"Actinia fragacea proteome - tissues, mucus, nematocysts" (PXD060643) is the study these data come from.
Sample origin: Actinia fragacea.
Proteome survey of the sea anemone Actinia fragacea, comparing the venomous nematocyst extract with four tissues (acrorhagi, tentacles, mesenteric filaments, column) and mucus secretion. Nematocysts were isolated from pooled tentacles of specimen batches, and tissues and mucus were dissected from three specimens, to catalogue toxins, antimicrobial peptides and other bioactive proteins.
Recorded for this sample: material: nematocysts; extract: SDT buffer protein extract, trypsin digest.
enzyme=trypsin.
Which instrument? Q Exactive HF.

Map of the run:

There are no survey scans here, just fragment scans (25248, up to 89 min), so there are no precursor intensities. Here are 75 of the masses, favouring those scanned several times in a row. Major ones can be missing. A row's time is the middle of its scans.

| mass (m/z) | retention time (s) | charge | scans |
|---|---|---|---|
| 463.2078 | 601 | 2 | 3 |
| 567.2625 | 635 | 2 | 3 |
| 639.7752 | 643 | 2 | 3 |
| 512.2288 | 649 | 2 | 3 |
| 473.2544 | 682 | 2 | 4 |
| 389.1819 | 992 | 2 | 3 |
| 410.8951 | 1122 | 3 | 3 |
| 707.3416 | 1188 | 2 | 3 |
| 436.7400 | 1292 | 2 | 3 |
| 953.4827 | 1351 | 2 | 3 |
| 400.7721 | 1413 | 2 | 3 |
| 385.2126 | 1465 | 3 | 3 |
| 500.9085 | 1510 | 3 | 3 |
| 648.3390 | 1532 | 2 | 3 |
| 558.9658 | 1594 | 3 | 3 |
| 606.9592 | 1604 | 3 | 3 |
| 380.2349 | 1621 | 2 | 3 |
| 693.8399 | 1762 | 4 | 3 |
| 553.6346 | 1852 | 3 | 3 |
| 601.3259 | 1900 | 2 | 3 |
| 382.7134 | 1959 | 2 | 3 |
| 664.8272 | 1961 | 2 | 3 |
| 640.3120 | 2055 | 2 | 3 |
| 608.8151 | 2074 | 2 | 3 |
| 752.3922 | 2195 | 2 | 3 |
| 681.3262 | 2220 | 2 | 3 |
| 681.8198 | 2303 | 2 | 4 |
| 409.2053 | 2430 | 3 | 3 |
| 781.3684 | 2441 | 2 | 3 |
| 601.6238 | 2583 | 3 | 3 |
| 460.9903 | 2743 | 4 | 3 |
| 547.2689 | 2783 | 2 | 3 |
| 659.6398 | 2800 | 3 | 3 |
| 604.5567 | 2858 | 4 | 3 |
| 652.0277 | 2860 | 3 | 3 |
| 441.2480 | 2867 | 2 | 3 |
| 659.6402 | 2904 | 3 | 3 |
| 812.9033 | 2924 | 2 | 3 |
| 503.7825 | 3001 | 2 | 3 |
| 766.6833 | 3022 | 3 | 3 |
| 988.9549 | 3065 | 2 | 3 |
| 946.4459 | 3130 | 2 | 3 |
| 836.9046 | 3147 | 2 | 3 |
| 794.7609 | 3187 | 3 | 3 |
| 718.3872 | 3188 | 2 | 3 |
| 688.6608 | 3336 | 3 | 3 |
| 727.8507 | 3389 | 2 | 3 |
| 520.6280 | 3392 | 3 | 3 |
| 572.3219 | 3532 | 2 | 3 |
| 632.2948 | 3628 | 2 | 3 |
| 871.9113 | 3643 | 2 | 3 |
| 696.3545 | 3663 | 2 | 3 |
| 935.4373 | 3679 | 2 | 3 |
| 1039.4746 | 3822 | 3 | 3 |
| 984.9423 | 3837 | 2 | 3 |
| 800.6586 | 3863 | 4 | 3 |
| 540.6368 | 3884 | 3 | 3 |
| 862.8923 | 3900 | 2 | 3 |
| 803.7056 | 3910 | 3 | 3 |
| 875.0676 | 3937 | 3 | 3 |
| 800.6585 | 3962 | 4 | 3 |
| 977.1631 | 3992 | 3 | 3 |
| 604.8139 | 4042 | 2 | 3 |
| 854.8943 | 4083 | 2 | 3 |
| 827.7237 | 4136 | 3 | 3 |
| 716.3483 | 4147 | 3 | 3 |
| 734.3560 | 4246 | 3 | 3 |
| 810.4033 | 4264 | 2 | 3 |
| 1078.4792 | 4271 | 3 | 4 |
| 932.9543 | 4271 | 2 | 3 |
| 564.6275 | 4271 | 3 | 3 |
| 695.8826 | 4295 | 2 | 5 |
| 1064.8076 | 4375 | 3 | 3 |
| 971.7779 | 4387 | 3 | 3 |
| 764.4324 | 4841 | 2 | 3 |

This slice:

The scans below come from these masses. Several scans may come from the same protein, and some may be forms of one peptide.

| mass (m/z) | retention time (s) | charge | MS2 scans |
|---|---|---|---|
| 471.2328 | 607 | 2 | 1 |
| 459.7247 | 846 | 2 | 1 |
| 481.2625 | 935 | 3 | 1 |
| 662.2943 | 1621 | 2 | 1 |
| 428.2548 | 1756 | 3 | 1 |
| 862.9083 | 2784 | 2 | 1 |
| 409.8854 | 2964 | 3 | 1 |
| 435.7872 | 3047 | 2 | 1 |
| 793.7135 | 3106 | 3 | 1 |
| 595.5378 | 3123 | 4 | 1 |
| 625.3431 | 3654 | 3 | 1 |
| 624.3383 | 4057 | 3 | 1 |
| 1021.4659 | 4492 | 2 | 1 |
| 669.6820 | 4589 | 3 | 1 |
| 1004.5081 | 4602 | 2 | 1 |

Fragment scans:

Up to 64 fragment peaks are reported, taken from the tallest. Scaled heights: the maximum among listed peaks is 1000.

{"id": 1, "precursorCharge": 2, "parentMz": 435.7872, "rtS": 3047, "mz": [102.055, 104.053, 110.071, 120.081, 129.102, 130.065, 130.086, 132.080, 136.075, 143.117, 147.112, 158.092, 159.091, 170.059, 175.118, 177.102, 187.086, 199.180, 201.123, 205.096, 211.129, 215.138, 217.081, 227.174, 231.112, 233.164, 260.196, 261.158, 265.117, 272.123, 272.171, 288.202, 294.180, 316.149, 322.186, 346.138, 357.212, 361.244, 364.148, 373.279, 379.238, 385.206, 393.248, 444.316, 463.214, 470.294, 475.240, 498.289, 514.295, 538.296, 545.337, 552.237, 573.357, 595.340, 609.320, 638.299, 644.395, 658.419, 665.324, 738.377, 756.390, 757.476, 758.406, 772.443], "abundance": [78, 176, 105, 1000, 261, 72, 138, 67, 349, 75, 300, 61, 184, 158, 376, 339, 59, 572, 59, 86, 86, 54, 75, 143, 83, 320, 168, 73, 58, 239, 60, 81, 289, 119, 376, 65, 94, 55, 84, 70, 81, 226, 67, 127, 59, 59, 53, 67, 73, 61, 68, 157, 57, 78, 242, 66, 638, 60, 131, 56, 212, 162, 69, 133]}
Matched peaks:
102.055  imm(E)
129.102  y1-H2O
130.086  y1-NH3
147.112  y1
199.180  a2
227.174  b2
260.196  y2
272.123  int(AEA)
373.279  y3
385.206  int(LAEA)
444.316  y4
470.294  a5
498.289  b5
573.357  y5
644.395  y6
757.476  y7
What it could be: {"LLAEALLK": 0.99}
From: ATP-dependent zinc metalloprotease FTSH 4, mitochondrial-like (LOC116297970, A0A6P8I0M2, Actinia tenebrosa)

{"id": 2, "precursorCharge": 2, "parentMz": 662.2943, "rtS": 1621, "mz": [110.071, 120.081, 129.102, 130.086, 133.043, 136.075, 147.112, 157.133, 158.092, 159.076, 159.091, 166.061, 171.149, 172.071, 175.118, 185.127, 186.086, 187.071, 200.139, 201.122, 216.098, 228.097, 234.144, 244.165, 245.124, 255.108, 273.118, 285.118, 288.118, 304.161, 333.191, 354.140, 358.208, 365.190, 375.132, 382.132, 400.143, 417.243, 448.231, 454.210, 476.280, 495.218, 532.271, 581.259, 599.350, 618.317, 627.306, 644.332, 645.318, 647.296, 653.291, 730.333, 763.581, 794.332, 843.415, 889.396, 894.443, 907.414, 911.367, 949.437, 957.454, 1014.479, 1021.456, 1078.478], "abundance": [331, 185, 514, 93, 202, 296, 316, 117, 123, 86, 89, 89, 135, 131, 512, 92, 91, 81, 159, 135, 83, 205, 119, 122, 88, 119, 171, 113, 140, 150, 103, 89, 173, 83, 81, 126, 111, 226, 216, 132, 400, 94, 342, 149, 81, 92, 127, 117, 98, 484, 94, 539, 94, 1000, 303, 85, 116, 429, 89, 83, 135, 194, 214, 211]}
Matched peaks:
158.092  y1-NH3
175.118  y1
228.097  b3-H2O
255.108  int(TGN-H2O)
273.118  int(TGN)
285.118  b4-H2O
304.161  y2
400.143  b5-NH3
417.243  y3
454.210  y7++
532.271  y4
581.259  y10-H2O++
647.296  y5
653.291  prec-H2O++
730.333  y6-CH4SO
794.332  y6
843.415  y7-CH4SO
889.396  y7-H2O
907.414  y7
957.454  y8-CH4SO
1014.479  y9-CH4SO
1021.456  y8
1078.478  y9
What it could be: {"GSTGNIM[Oxidation]DDIER": 0.99}
From: T-complex protein 1 subunit theta (LOC116290694, A0A6P8HB09, Actinia tenebrosa)

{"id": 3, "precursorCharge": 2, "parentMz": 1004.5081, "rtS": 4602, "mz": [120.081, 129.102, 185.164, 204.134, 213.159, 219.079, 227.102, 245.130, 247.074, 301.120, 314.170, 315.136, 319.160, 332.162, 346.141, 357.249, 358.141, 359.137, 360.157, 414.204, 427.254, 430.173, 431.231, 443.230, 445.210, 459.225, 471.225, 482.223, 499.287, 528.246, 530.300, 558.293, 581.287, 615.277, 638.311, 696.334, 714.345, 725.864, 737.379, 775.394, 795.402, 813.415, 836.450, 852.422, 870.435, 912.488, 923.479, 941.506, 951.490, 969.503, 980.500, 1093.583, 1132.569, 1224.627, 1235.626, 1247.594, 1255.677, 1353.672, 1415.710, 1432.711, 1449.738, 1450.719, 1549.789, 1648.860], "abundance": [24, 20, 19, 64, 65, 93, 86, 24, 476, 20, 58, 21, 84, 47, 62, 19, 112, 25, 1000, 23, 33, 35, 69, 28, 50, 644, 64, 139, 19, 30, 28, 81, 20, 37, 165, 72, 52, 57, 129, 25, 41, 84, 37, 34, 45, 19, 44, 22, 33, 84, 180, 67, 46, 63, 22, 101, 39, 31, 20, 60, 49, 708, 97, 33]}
Matched peaks:
129.102  y1-H2O
185.164  int(IV-CO)
204.134  y2
213.159  int(IV)
219.079  a2
227.102  int(PE)
245.130  int(MI)
247.074  b2
319.160  y3
332.162  a3
358.141  int(PEM)
360.157  b3
431.231  a4
459.225  b4
471.225  int(PEMI)
482.223  y4
528.246  int(PEMIG)
530.300  a5
558.293  b5
581.287  y5
615.277  int(PEMIGS)
638.311  y6
725.864  y14++
737.379  y7
775.394  y15++
836.450  y8
923.479  y9
980.500  y10
1093.583  y11
1224.627  y12
1353.672  y13
1432.711  y14-H2O
1450.719  y14
1549.789  y15
1648.860  y16
What it could be: {"DMIVVPEMIGSVVGVYN[Deamidated]GK": 0.99}
From: 40S ribosomal protein S15 (LOC116302213, A0A6P8IK54, Actinia tenebrosa)

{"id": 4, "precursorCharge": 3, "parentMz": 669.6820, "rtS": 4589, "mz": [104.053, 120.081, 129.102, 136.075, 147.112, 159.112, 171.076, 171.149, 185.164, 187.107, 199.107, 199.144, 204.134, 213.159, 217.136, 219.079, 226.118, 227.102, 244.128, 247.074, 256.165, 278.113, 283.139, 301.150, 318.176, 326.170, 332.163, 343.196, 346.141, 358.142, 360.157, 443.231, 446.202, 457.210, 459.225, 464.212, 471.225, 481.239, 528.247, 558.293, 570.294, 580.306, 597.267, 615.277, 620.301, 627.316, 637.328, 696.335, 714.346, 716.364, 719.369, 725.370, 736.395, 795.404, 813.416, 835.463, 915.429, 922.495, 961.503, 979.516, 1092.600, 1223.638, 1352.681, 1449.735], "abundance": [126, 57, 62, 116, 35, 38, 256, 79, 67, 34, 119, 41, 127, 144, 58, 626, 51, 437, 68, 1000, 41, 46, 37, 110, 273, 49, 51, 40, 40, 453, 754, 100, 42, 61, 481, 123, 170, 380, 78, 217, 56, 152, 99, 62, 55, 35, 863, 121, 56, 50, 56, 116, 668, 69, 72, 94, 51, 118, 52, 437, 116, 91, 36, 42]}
Relative to scan 3, this peptide measures about 0.98 Da lighter. Recurring here: that scan's b2, b3, b4, b5 and y2. Moved by the same mass: that scan's y3 to 318.176, y4 to 481.239, y5 to 580.306, y6 to 637.328, y7 to 736.395.
Matched peaks:
104.053  imm(M)
129.102  y1-H2O
136.075  imm(Y)
147.112  y1
171.149  int(VV-CO)
185.164  int(IV-CO)
187.107  y2-NH3
199.107  int(PE-CO)
199.144  int(VV)
204.134  y2
213.159  int(IV)
219.079  a2
226.118  int(GSV-H2O)
227.102  int(PE)
244.128  int(GSV)
247.074  b2
256.165  int(VVG)
278.113  int(YN)
301.150  y3-NH3
318.176  y3
326.170  int(VPE)
332.163  a3
343.196  int(GSVV)
358.142  int(PEM)
360.157  b3
457.210  int(VPEM)
459.225  b4
464.212  y4-NH3
471.225  int(PEMI)
481.239  y4
528.247  int(PEMIG)
558.293  b5
580.306  y5
615.277  int(PEMIGS)
620.301  y6-NH3
637.328  y6
716.364  y14-H2O++
719.369  y7-NH3
725.370  y14++
736.395  y7
835.463  y8
915.429  b8
922.495  y9
961.503  y10-H2O
979.516  y10
1092.600  y11
1223.638  y12
1352.681  y13
1449.735  y14
What it could be: {"DMIVVPEMIGSVVGVYNGK": 0.99}
From: 40S ribosomal protein S15 (LOC116302213, A0A6P8IK54, Actinia tenebrosa)

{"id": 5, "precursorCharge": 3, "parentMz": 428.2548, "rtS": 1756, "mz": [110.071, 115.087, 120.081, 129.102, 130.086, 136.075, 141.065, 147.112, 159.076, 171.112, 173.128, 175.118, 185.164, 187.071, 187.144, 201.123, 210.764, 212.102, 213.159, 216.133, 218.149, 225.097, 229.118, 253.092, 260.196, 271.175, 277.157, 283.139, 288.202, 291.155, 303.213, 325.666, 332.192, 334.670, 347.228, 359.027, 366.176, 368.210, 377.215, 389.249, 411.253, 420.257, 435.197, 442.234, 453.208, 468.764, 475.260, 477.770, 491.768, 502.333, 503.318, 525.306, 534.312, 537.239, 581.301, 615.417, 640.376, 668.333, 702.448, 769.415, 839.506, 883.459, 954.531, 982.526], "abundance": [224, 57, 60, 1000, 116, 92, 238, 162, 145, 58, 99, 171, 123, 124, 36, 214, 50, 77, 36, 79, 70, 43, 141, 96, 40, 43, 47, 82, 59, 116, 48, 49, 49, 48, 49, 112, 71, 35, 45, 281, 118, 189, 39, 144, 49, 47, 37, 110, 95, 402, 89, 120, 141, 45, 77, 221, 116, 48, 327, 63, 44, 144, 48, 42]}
Matched peaks:
120.081  imm(F)
129.102  y1-H2O
130.086  y1-NH3
136.075  imm(Y)
147.112  y1
216.133  b2
420.257  y6++
468.764  y7-H2O++
477.770  y7++
525.306  y8-H2O++
534.312  y8++
839.506  y6
954.531  y7
What it could be: {"KSLDLFRLYK": 0.90}
From: Lysine-specific demethylase rbr-2 (LOC116305844, A0A6P8IX13, Actinia tenebrosa)
Likely interfering peptide: ADLVNEHGVSIK [z=3] - b2 187.071, y2 260.196, y3 347.228, y5 503.318, y6 640.376, y7 769.415, y8 883.459, y9 982.526

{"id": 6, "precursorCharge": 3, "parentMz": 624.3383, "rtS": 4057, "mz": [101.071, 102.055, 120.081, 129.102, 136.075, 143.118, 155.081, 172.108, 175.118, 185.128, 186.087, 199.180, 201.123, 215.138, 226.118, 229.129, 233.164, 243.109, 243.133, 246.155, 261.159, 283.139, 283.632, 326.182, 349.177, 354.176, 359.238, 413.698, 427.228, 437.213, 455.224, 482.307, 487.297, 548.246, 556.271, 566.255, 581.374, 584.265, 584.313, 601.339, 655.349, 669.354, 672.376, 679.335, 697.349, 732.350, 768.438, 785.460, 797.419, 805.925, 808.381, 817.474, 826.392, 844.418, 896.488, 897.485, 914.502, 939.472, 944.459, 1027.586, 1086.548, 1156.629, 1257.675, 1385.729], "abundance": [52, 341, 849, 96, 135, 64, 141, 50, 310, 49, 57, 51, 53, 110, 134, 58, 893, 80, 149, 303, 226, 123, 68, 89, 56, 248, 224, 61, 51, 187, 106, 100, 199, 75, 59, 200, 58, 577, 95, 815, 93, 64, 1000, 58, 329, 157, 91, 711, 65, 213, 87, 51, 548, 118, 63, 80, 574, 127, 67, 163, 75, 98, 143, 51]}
Matched peaks:
101.071  imm(Q)
102.055  imm(E)
120.081  imm(F)
155.081  int(PG)
175.118  y1
185.128  int(LA)
186.087  int(AN)
215.138  int(EI-CO)
226.118  int(PGA)
229.129  y2-NH3
233.164  a2
243.109  int(NQ)
243.133  int(EI)
246.155  y2
261.159  b2
283.139  int(PGAG)
354.176  int(PGAGA)
359.238  y3
427.228  int(LANQ)
455.224  int(PGAGAT)
487.297  y4
584.313  y5-NH3
601.339  y5
655.349  y6-NH3
672.376  y6
768.438  y7-NH3
785.460  y7
797.419  y16-NH3++
805.925  y16++
844.418  b9
896.488  y8-H2O
914.502  y8
1027.586  y9
1086.548  b11
1156.629  y10
1257.675  y11
1385.729  y13
What it could be: {"FLPGAGATEIELANQIAR": 0.99}
From: T-complex protein 1 subunit theta (LOC116290694, A0A6P8HB09, Actinia tenebrosa)

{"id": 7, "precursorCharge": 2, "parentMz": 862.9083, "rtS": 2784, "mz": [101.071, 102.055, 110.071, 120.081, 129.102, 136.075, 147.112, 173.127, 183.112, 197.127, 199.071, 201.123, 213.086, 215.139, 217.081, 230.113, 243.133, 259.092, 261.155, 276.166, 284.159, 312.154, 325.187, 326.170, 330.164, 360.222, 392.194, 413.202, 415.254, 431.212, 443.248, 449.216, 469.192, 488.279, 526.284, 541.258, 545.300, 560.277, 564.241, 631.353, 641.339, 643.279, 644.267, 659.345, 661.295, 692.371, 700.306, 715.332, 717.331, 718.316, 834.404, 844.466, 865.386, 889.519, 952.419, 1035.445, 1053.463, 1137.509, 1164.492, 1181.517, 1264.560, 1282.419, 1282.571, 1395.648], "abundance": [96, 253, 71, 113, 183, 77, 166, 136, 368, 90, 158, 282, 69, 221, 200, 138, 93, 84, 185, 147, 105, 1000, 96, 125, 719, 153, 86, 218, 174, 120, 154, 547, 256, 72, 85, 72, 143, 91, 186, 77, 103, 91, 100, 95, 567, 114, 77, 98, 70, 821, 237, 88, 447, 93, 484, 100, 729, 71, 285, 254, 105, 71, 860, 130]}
Matched peaks:
101.071  imm(Q)
102.055  imm(E)
120.081  imm(F)
129.102  y1-H2O
147.112  y1
173.127  a2
183.112  b2-H2O
197.127  int(IT-H2O)
199.071  int(SE-H2O)
201.123  b2
213.086  int(PN[Deamidated])
215.139  int(IT)
217.081  int(SE)
230.113  int(TQ)
243.133  int(EI)
261.155  y2
312.154  b3-H2O
330.164  b3
392.194  y3
415.254  a4
431.212  int(SEIT)
443.248  b4
449.216  y4
526.284  b5-H2O
564.241  y5
644.267  y6-NH3
661.295  y6
718.316  y7
865.386  y8
952.419  y9
1035.445  y10-H2O
1053.463  y10
1164.492  y11-NH3
1181.517  y11
1264.560  y12-H2O
1282.571  y12
1395.648  y13
What it could be: {"LSEITQTSFGPN[Deamidated]GMNK": 0.99}
From: T-complex protein 1 subunit theta (LOC116290694, A0A6P8HB09, Actinia tenebrosa)

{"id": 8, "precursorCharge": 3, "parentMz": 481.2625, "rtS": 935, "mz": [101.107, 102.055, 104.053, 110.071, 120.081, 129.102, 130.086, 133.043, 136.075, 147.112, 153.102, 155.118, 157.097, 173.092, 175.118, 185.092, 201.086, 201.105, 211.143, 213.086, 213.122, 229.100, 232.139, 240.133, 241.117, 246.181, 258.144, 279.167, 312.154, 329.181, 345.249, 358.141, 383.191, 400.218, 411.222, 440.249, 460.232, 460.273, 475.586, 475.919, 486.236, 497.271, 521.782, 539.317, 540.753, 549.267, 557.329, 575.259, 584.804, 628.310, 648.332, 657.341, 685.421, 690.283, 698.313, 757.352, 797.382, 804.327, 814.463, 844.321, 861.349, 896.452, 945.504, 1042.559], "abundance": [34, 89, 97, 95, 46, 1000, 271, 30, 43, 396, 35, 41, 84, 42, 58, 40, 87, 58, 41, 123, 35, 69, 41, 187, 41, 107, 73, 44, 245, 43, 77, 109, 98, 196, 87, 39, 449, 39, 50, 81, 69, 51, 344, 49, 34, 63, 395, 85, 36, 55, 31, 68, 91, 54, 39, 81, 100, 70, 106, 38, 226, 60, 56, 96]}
Matched peaks:
101.107  a1
102.055  imm(E)
104.053  imm(M)
129.102  y1-H2O
130.086  y1-NH3
147.112  y1
173.092  int(EA-CO)
185.092  int(PD-CO)
201.086  int(EA)
201.105  int(PM-CO)
213.086  int(PD)
229.100  int(PM)
240.133  b2-H2O
241.117  b2-NH3
246.181  y2
258.144  b2
279.167  y5++
312.154  b3-NH3
329.181  b3
345.249  y3
358.141  int(PME)
383.191  b4-NH3
400.218  b4
411.222  int(PDVV)
440.249  int(KPDV)
460.273  y4
475.586  prec-NH3+++
475.919  prec-NH3+++ isotope
486.236  int(PMEK)
497.271  b5
521.782  y9++
539.317  y5-H2O
540.753  b10-NH3++
549.267  b10++
557.329  y5
628.310  b6
648.332  b12++
657.341  y12++
685.421  y6
698.313  int(PMEKPD)
757.352  b7
814.463  y7
945.504  y8
1042.559  y9
What it could be: {"KEAAPMEKPDVVK": 0.99}
From: 40S ribosomal protein S15 (LOC116302213, A0A6P8IK54, Actinia tenebrosa)
Likely interfering peptide: VGNDDPMGR [z=2] - b2 157.097, y1 175.118, y2 232.139, y4 460.232, y5 575.259, y6 690.283, y7 804.327, y8 861.349

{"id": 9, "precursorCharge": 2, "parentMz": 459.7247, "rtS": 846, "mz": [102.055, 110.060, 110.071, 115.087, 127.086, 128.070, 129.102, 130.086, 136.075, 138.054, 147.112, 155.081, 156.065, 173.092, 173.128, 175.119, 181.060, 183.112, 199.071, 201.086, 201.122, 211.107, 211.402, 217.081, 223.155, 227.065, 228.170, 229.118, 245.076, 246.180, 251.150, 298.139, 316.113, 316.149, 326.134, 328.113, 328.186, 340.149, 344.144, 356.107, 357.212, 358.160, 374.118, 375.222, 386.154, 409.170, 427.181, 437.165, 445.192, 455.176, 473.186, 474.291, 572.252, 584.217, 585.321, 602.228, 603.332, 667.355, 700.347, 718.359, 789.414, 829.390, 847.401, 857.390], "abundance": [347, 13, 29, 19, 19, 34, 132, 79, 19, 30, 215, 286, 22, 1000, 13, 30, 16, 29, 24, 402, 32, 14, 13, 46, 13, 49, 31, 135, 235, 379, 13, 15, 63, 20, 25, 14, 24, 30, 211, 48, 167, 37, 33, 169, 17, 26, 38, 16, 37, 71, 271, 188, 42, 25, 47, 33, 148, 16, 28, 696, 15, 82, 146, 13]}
Matched peaks:
102.055  imm(E)
129.102  y1-H2O
130.086  y1-NH3
147.112  y1
173.092  a2
201.086  b2
201.122  int(EV-CO)
211.107  int(EV-H2O)
217.081  int(ED-CO)
227.065  int(ED-H2O)
228.170  y2-H2O
229.118  int(EV)
245.076  int(ED)
246.180  y2
316.113  b3
326.134  int(DEV-H2O)
328.186  int(VEV)
340.149  int(EVE-H2O)
344.144  int(DEV)
356.107  int(EDE-H2O)
357.212  y3-H2O
358.160  int(EVE)
374.118  int(EDE)
375.222  y3
473.186  int(EDEV)
474.291  y4
585.321  y5-H2O
603.332  y5
700.347  y6-H2O
718.359  y6
829.390  y7-H2O
847.401  y7
What it could be: {"AEDEVEVK": 0.99}
From: Large ribosomal subunit protein uL22 (LOC116294631, A0A6P8HZM7, Actinia tenebrosa)

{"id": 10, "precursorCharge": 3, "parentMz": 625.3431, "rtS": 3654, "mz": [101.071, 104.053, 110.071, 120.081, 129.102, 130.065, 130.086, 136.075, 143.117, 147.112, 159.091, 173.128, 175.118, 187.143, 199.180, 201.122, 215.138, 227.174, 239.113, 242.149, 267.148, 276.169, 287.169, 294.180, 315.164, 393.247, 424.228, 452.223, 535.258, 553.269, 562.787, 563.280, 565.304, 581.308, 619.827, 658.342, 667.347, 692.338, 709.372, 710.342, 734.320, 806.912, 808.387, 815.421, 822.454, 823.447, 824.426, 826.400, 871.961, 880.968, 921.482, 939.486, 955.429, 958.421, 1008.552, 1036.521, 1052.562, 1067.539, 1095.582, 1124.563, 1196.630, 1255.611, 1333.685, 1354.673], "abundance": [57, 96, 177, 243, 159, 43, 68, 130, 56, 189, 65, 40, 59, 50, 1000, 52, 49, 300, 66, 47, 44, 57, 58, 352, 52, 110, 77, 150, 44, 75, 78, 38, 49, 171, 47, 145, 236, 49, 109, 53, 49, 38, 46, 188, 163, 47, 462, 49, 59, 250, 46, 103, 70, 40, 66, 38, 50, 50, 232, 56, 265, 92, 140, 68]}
Matched peaks:
101.071  imm(Q)
104.053  imm(M)
110.071  imm(H)
120.081  imm(F)
129.102  y1-H2O
130.086  y1-NH3
147.112  y1
199.180  a2
227.174  b2
239.113  int(HT)
242.149  int(LQ)
276.169  y2-H2O
294.180  y2
315.164  int(LGSG)
393.247  y3
581.308  y5
658.342  y12-H2O++
667.347  y12++
692.338  y6-NH3
709.372  y6
815.421  y16-H2O++
822.454  y7
824.426  y16++
871.961  y17-H2O++
880.968  y17++
1008.552  y9
1052.562  b11
1095.582  y10
1196.630  y11
1333.685  y12
What it could be: {"ILGSGIHTSSVLQGMVFK": 0.99}
From: T-complex protein 1 subunit theta (LOC116290694, A0A6P8HB09, Actinia tenebrosa)

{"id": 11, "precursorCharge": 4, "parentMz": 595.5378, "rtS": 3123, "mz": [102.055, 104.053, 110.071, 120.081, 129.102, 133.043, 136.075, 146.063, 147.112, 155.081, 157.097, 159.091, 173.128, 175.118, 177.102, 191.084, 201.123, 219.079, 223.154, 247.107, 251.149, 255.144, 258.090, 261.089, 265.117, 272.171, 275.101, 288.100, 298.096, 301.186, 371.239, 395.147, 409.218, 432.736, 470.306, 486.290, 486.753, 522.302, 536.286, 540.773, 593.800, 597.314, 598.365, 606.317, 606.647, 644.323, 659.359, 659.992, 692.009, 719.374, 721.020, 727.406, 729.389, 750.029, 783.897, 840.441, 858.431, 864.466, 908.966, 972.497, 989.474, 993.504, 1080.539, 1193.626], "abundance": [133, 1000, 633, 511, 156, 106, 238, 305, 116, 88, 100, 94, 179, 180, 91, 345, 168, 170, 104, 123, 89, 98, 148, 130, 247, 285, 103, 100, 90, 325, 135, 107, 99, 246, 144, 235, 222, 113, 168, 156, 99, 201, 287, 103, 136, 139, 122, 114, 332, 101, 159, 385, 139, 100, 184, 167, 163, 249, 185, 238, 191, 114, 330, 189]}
Matched peaks:
102.055  imm(E)
104.053  imm(M)
110.071  imm(H)
133.043  imm(C(cam))
173.128  int(LS-CO)
175.118  y1
191.084  a2
201.123  int(LS)
219.079  b2
223.154  int(HI-CO)
251.149  int(HI)
255.144  y2-NH3
258.090  int(PC[Carbamidomethyl])
261.089  int(EM)
272.171  y2
288.100  b3-H2O
298.096  int(C[Carbamidomethyl]H)
371.239  y3
395.147  int(PC[Carbamidomethyl]H)
432.736  y7++
470.306  y4
540.773  y9++
597.314  y10++
598.365  y5
606.317  y15+++
606.647  y15+++ isotope
692.009  y17+++
719.374  y12++
721.020  y18+++
727.406  y6
750.029  y19+++
783.897  y13++
840.441  y14++
864.466  y7
908.966  y15++
993.504  y8
1080.539  y9
1193.626  y10
What it could be: {"MSSPC[Carbamidomethyl]HIEMILSEHEQVVPR": 0.99}
From: Large ribosomal subunit protein uL22 (LOC116294631, A0A6P8HZM7, Actinia tenebrosa)

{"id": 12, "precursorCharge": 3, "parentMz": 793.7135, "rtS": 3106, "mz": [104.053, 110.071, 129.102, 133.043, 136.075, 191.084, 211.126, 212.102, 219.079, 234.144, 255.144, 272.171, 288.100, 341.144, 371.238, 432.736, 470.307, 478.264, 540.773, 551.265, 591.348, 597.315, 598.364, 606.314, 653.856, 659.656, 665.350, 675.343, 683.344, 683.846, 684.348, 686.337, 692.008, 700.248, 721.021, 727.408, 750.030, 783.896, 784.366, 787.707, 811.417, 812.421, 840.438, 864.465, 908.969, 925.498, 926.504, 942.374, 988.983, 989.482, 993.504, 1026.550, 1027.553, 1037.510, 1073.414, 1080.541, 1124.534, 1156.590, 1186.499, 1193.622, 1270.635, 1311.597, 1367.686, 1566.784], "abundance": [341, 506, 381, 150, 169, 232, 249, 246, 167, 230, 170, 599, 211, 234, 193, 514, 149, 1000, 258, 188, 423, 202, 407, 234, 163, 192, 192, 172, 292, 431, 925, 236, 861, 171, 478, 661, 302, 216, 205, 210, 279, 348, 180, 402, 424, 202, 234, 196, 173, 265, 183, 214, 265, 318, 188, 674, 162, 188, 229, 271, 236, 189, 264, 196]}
The same neutral mass as scan 11, in a different charge state and at about the same time. Shared peaks include that scan's y10, y10++, y13++, y14++, y15++, y17+++, y18+++ and y19+++.
Matched peaks:
104.053  imm(M)
110.071  imm(H)
133.043  imm(C(cam))
191.084  a2
219.079  b2
255.144  y2-NH3
272.171  y2
288.100  b3-H2O
371.238  y3
432.736  y7++
470.307  y4
540.773  y9++
597.315  y10++
598.364  y5
653.856  y11++
692.008  y17+++
700.248  b6
721.021  y18+++
727.408  y6
750.030  y19+++
783.896  y13++
787.707  prec-H2O+++
840.438  y14++
864.465  y7
908.969  y15++
942.374  b8
988.983  y16++
989.482  y16++ isotope
993.504  y8
1037.510  y17++
1073.414  b9
1080.541  y9
1124.534  y19++
1186.499  b10
1193.622  y10
1566.784  y13
What it could be: {"MSSPC[Carbamidomethyl]HIEMILSEHEQVVPR": 0.99}
From: Large ribosomal subunit protein uL22 (LOC116294631, A0A6P8HZM7, Actinia tenebrosa)

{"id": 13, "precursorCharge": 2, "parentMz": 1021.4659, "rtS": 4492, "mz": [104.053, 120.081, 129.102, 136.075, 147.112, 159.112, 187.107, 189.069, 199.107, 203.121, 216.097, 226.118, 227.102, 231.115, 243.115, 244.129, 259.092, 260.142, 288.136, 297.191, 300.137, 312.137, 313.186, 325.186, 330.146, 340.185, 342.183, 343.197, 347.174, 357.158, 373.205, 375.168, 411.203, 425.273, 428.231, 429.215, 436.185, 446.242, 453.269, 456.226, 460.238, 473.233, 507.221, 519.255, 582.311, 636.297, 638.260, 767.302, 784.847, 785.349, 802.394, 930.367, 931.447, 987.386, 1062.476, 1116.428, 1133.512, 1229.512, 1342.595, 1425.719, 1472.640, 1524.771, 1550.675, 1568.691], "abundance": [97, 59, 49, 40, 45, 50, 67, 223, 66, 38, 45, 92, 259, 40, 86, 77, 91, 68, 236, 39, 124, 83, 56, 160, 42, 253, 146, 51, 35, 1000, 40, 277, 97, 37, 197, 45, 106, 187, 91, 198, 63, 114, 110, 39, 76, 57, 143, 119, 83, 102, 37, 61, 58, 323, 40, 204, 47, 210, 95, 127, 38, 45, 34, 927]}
Matched peaks:
104.053  imm(M)
129.102  y1-H2O
136.075  imm(Y)
147.112  y1
159.112  int(VS-CO)
187.107  int(VS)
189.069  b2
199.107  int(PE-CO)
226.118  int(GVS-H2O)
227.102  int(PE)
244.129  int(GVS)
260.142  a3
288.136  b3
340.185  int(PEI)
343.197  int(GVSV)
347.174  a4
357.158  b4-H2O
375.168  b4
436.185  y3
453.269  int(PEII)
456.226  b5-H2O
507.221  y4
582.311  int(PEIIE)
638.260  y5
767.302  y6
784.847  y13++
785.349  y13++ isotope
930.367  y7
987.386  y8
1116.428  y9
1229.512  y10
1342.595  y11
1550.675  y13-H2O
1568.691  y13
What it could be: {"MGVSVPEIIEGYEMAC[Carbamidomethyl]EK": 0.99}
From: T-complex protein 1 subunit theta (LOC116290694, A0A6P8HB09, Actinia tenebrosa)

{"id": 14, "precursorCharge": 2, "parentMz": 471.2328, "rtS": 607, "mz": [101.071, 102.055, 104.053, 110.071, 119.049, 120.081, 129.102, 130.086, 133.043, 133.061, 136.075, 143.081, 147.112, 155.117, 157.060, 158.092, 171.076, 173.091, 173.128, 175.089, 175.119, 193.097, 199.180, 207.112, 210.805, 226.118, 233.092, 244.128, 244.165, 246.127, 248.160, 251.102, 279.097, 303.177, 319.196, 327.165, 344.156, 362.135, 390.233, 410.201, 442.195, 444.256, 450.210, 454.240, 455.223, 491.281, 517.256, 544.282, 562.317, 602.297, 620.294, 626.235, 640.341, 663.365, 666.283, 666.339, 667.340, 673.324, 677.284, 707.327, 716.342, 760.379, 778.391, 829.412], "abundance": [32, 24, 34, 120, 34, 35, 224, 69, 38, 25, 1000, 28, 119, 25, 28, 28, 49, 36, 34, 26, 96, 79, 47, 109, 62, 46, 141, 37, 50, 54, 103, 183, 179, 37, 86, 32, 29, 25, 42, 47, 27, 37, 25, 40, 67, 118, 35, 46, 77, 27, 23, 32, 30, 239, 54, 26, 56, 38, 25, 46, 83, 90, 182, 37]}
Matched peaks:
129.102  y1-H2O
130.086  y1-NH3
136.075  imm(Y)
143.081  int(AA)
147.112  y1
173.091  int(TA)
226.118  int(ATA-H2O)
244.128  int(ATA)
248.160  y2
251.102  a2
279.097  b2
319.196  y3
362.135  b3-H2O
390.233  y4
491.281  y5
562.317  y6
663.365  y7
760.379  y8-H2O
778.391  y8
What it could be: {"YDTATAATK": 0.99}
From: Double-stranded RNA-specific adenosine deaminase-like (LOC116286315, A0A6P8GWM2, Actinia tenebrosa)

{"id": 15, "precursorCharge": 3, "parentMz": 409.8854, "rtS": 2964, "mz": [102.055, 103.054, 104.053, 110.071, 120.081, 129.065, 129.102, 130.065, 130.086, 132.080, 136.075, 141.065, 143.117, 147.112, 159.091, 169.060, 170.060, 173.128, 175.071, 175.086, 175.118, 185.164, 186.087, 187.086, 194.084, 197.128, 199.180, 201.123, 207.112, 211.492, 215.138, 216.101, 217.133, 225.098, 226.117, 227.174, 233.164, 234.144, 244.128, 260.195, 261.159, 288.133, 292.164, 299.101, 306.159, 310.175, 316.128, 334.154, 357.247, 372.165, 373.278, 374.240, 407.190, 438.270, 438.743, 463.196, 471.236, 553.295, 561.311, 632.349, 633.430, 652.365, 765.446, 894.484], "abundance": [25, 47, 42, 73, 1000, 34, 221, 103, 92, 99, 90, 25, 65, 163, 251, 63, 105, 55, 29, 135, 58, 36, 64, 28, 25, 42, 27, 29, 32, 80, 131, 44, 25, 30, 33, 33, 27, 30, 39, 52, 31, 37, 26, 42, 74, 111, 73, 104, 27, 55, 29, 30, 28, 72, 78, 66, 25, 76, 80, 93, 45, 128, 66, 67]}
Matched peaks:
102.055  imm(E)
120.081  imm(F)
129.102  y1-H2O
130.086  y1-NH3
136.075  imm(Y)
147.112  y1
159.091  imm(W)
244.128  int(DK)
288.133  int(WE-CO)
292.164  y2-H2O
306.159  a2
310.175  y2
316.128  int(WE)
334.154  b2
407.190  int(DKY)
438.270  y3
438.743  y7-H2O++
463.196  b3
553.295  y4
652.365  y5
765.446  y6
894.484  y7
What it could be: {"FWEIVDKYK": 0.99}
From: acetate--CoA ligase (LOC116287894, A0A6P8HD40, Actinia tenebrosa)

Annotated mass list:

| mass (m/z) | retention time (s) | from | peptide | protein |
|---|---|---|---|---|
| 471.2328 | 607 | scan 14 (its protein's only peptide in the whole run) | YDTATAATK | Double-stranded RNA-specific adenosine deaminase-like (A0A6P8GWM2) (rests on one peptide) |
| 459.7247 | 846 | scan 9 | AEDEVEVK | Large ribosomal subunit protein uL22 (A0A6P8HZM7) |
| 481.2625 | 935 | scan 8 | KEAAPMEKPDVVK | 40S ribosomal protein S15 (A0A6P8IK54) |
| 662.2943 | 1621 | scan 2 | GSTGNIM[Oxidation]DDIER | T-complex protein 1 subunit theta (A0A6P8HB09) |
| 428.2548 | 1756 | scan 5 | KSLDLFRLYK | Lysine-specific demethylase rbr-2 (A0A6P8IX13) |
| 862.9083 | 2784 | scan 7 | LSEITQTSFGPN[Deamidated]GMNK | T-complex protein 1 subunit theta (A0A6P8HB09) |
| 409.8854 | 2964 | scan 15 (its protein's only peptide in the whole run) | FWEIVDKYK | acetate--CoA ligase (A0A6P8HD40) (rests on one peptide) |
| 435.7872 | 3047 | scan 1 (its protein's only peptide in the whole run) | LLAEALLK | ATP-dependent zinc metalloprotease FTSH 4, mitochondrial-like (A0A6P8I0M2) (rests on one peptide) |
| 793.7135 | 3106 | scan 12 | MSSPC[Carbamidomethyl]HIEMILSEHEQVVPR | Large ribosomal subunit protein uL22 (A0A6P8HZM7) |
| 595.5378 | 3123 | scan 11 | MSSPC[Carbamidomethyl]HIEMILSEHEQVVPR | Large ribosomal subunit protein uL22 (A0A6P8HZM7) |
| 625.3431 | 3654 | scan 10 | ILGSGIHTSSVLQGMVFK | T-complex protein 1 subunit theta (A0A6P8HB09) |
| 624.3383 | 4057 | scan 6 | FLPGAGATEIELANQIAR | T-complex protein 1 subunit theta (A0A6P8HB09) |
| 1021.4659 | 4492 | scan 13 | MGVSVPEIIEGYEMAC[Carbamidomethyl]EK | T-complex protein 1 subunit theta (A0A6P8HB09) |
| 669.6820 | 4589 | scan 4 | DMIVVPEMIGSVVGVYNGK | 40S ribosomal protein S15 (A0A6P8IK54) |
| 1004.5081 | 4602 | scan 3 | DMIVVPEMIGSVVGVYN[Deamidated]GK | 40S ribosomal protein S15 (A0A6P8IK54) |

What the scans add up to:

- Scans 2, 6, 7, 10 and 13: 5 peptides of T-complex protein 1 subunit theta (LOC116290694, A0A6P8HB09, Actinia tenebrosa). These scans cover residues 38-53, 120-137, 206-223, 378-389 and 407-424 of its 543 residues.
- Scans 3, 4 and 8: 2 peptides of 40S ribosomal protein S15 (LOC116302213, A0A6P8IK54, Actinia tenebrosa). These scans cover residues 67-79 and 84-102 of its 147 residues.
- Scans 9, 11 and 12: 2 peptides of Large ribosomal subunit protein uL22 (LOC116294631, A0A6P8HZM7, Actinia tenebrosa). These scans cover residues 153-180 of its 196 residues.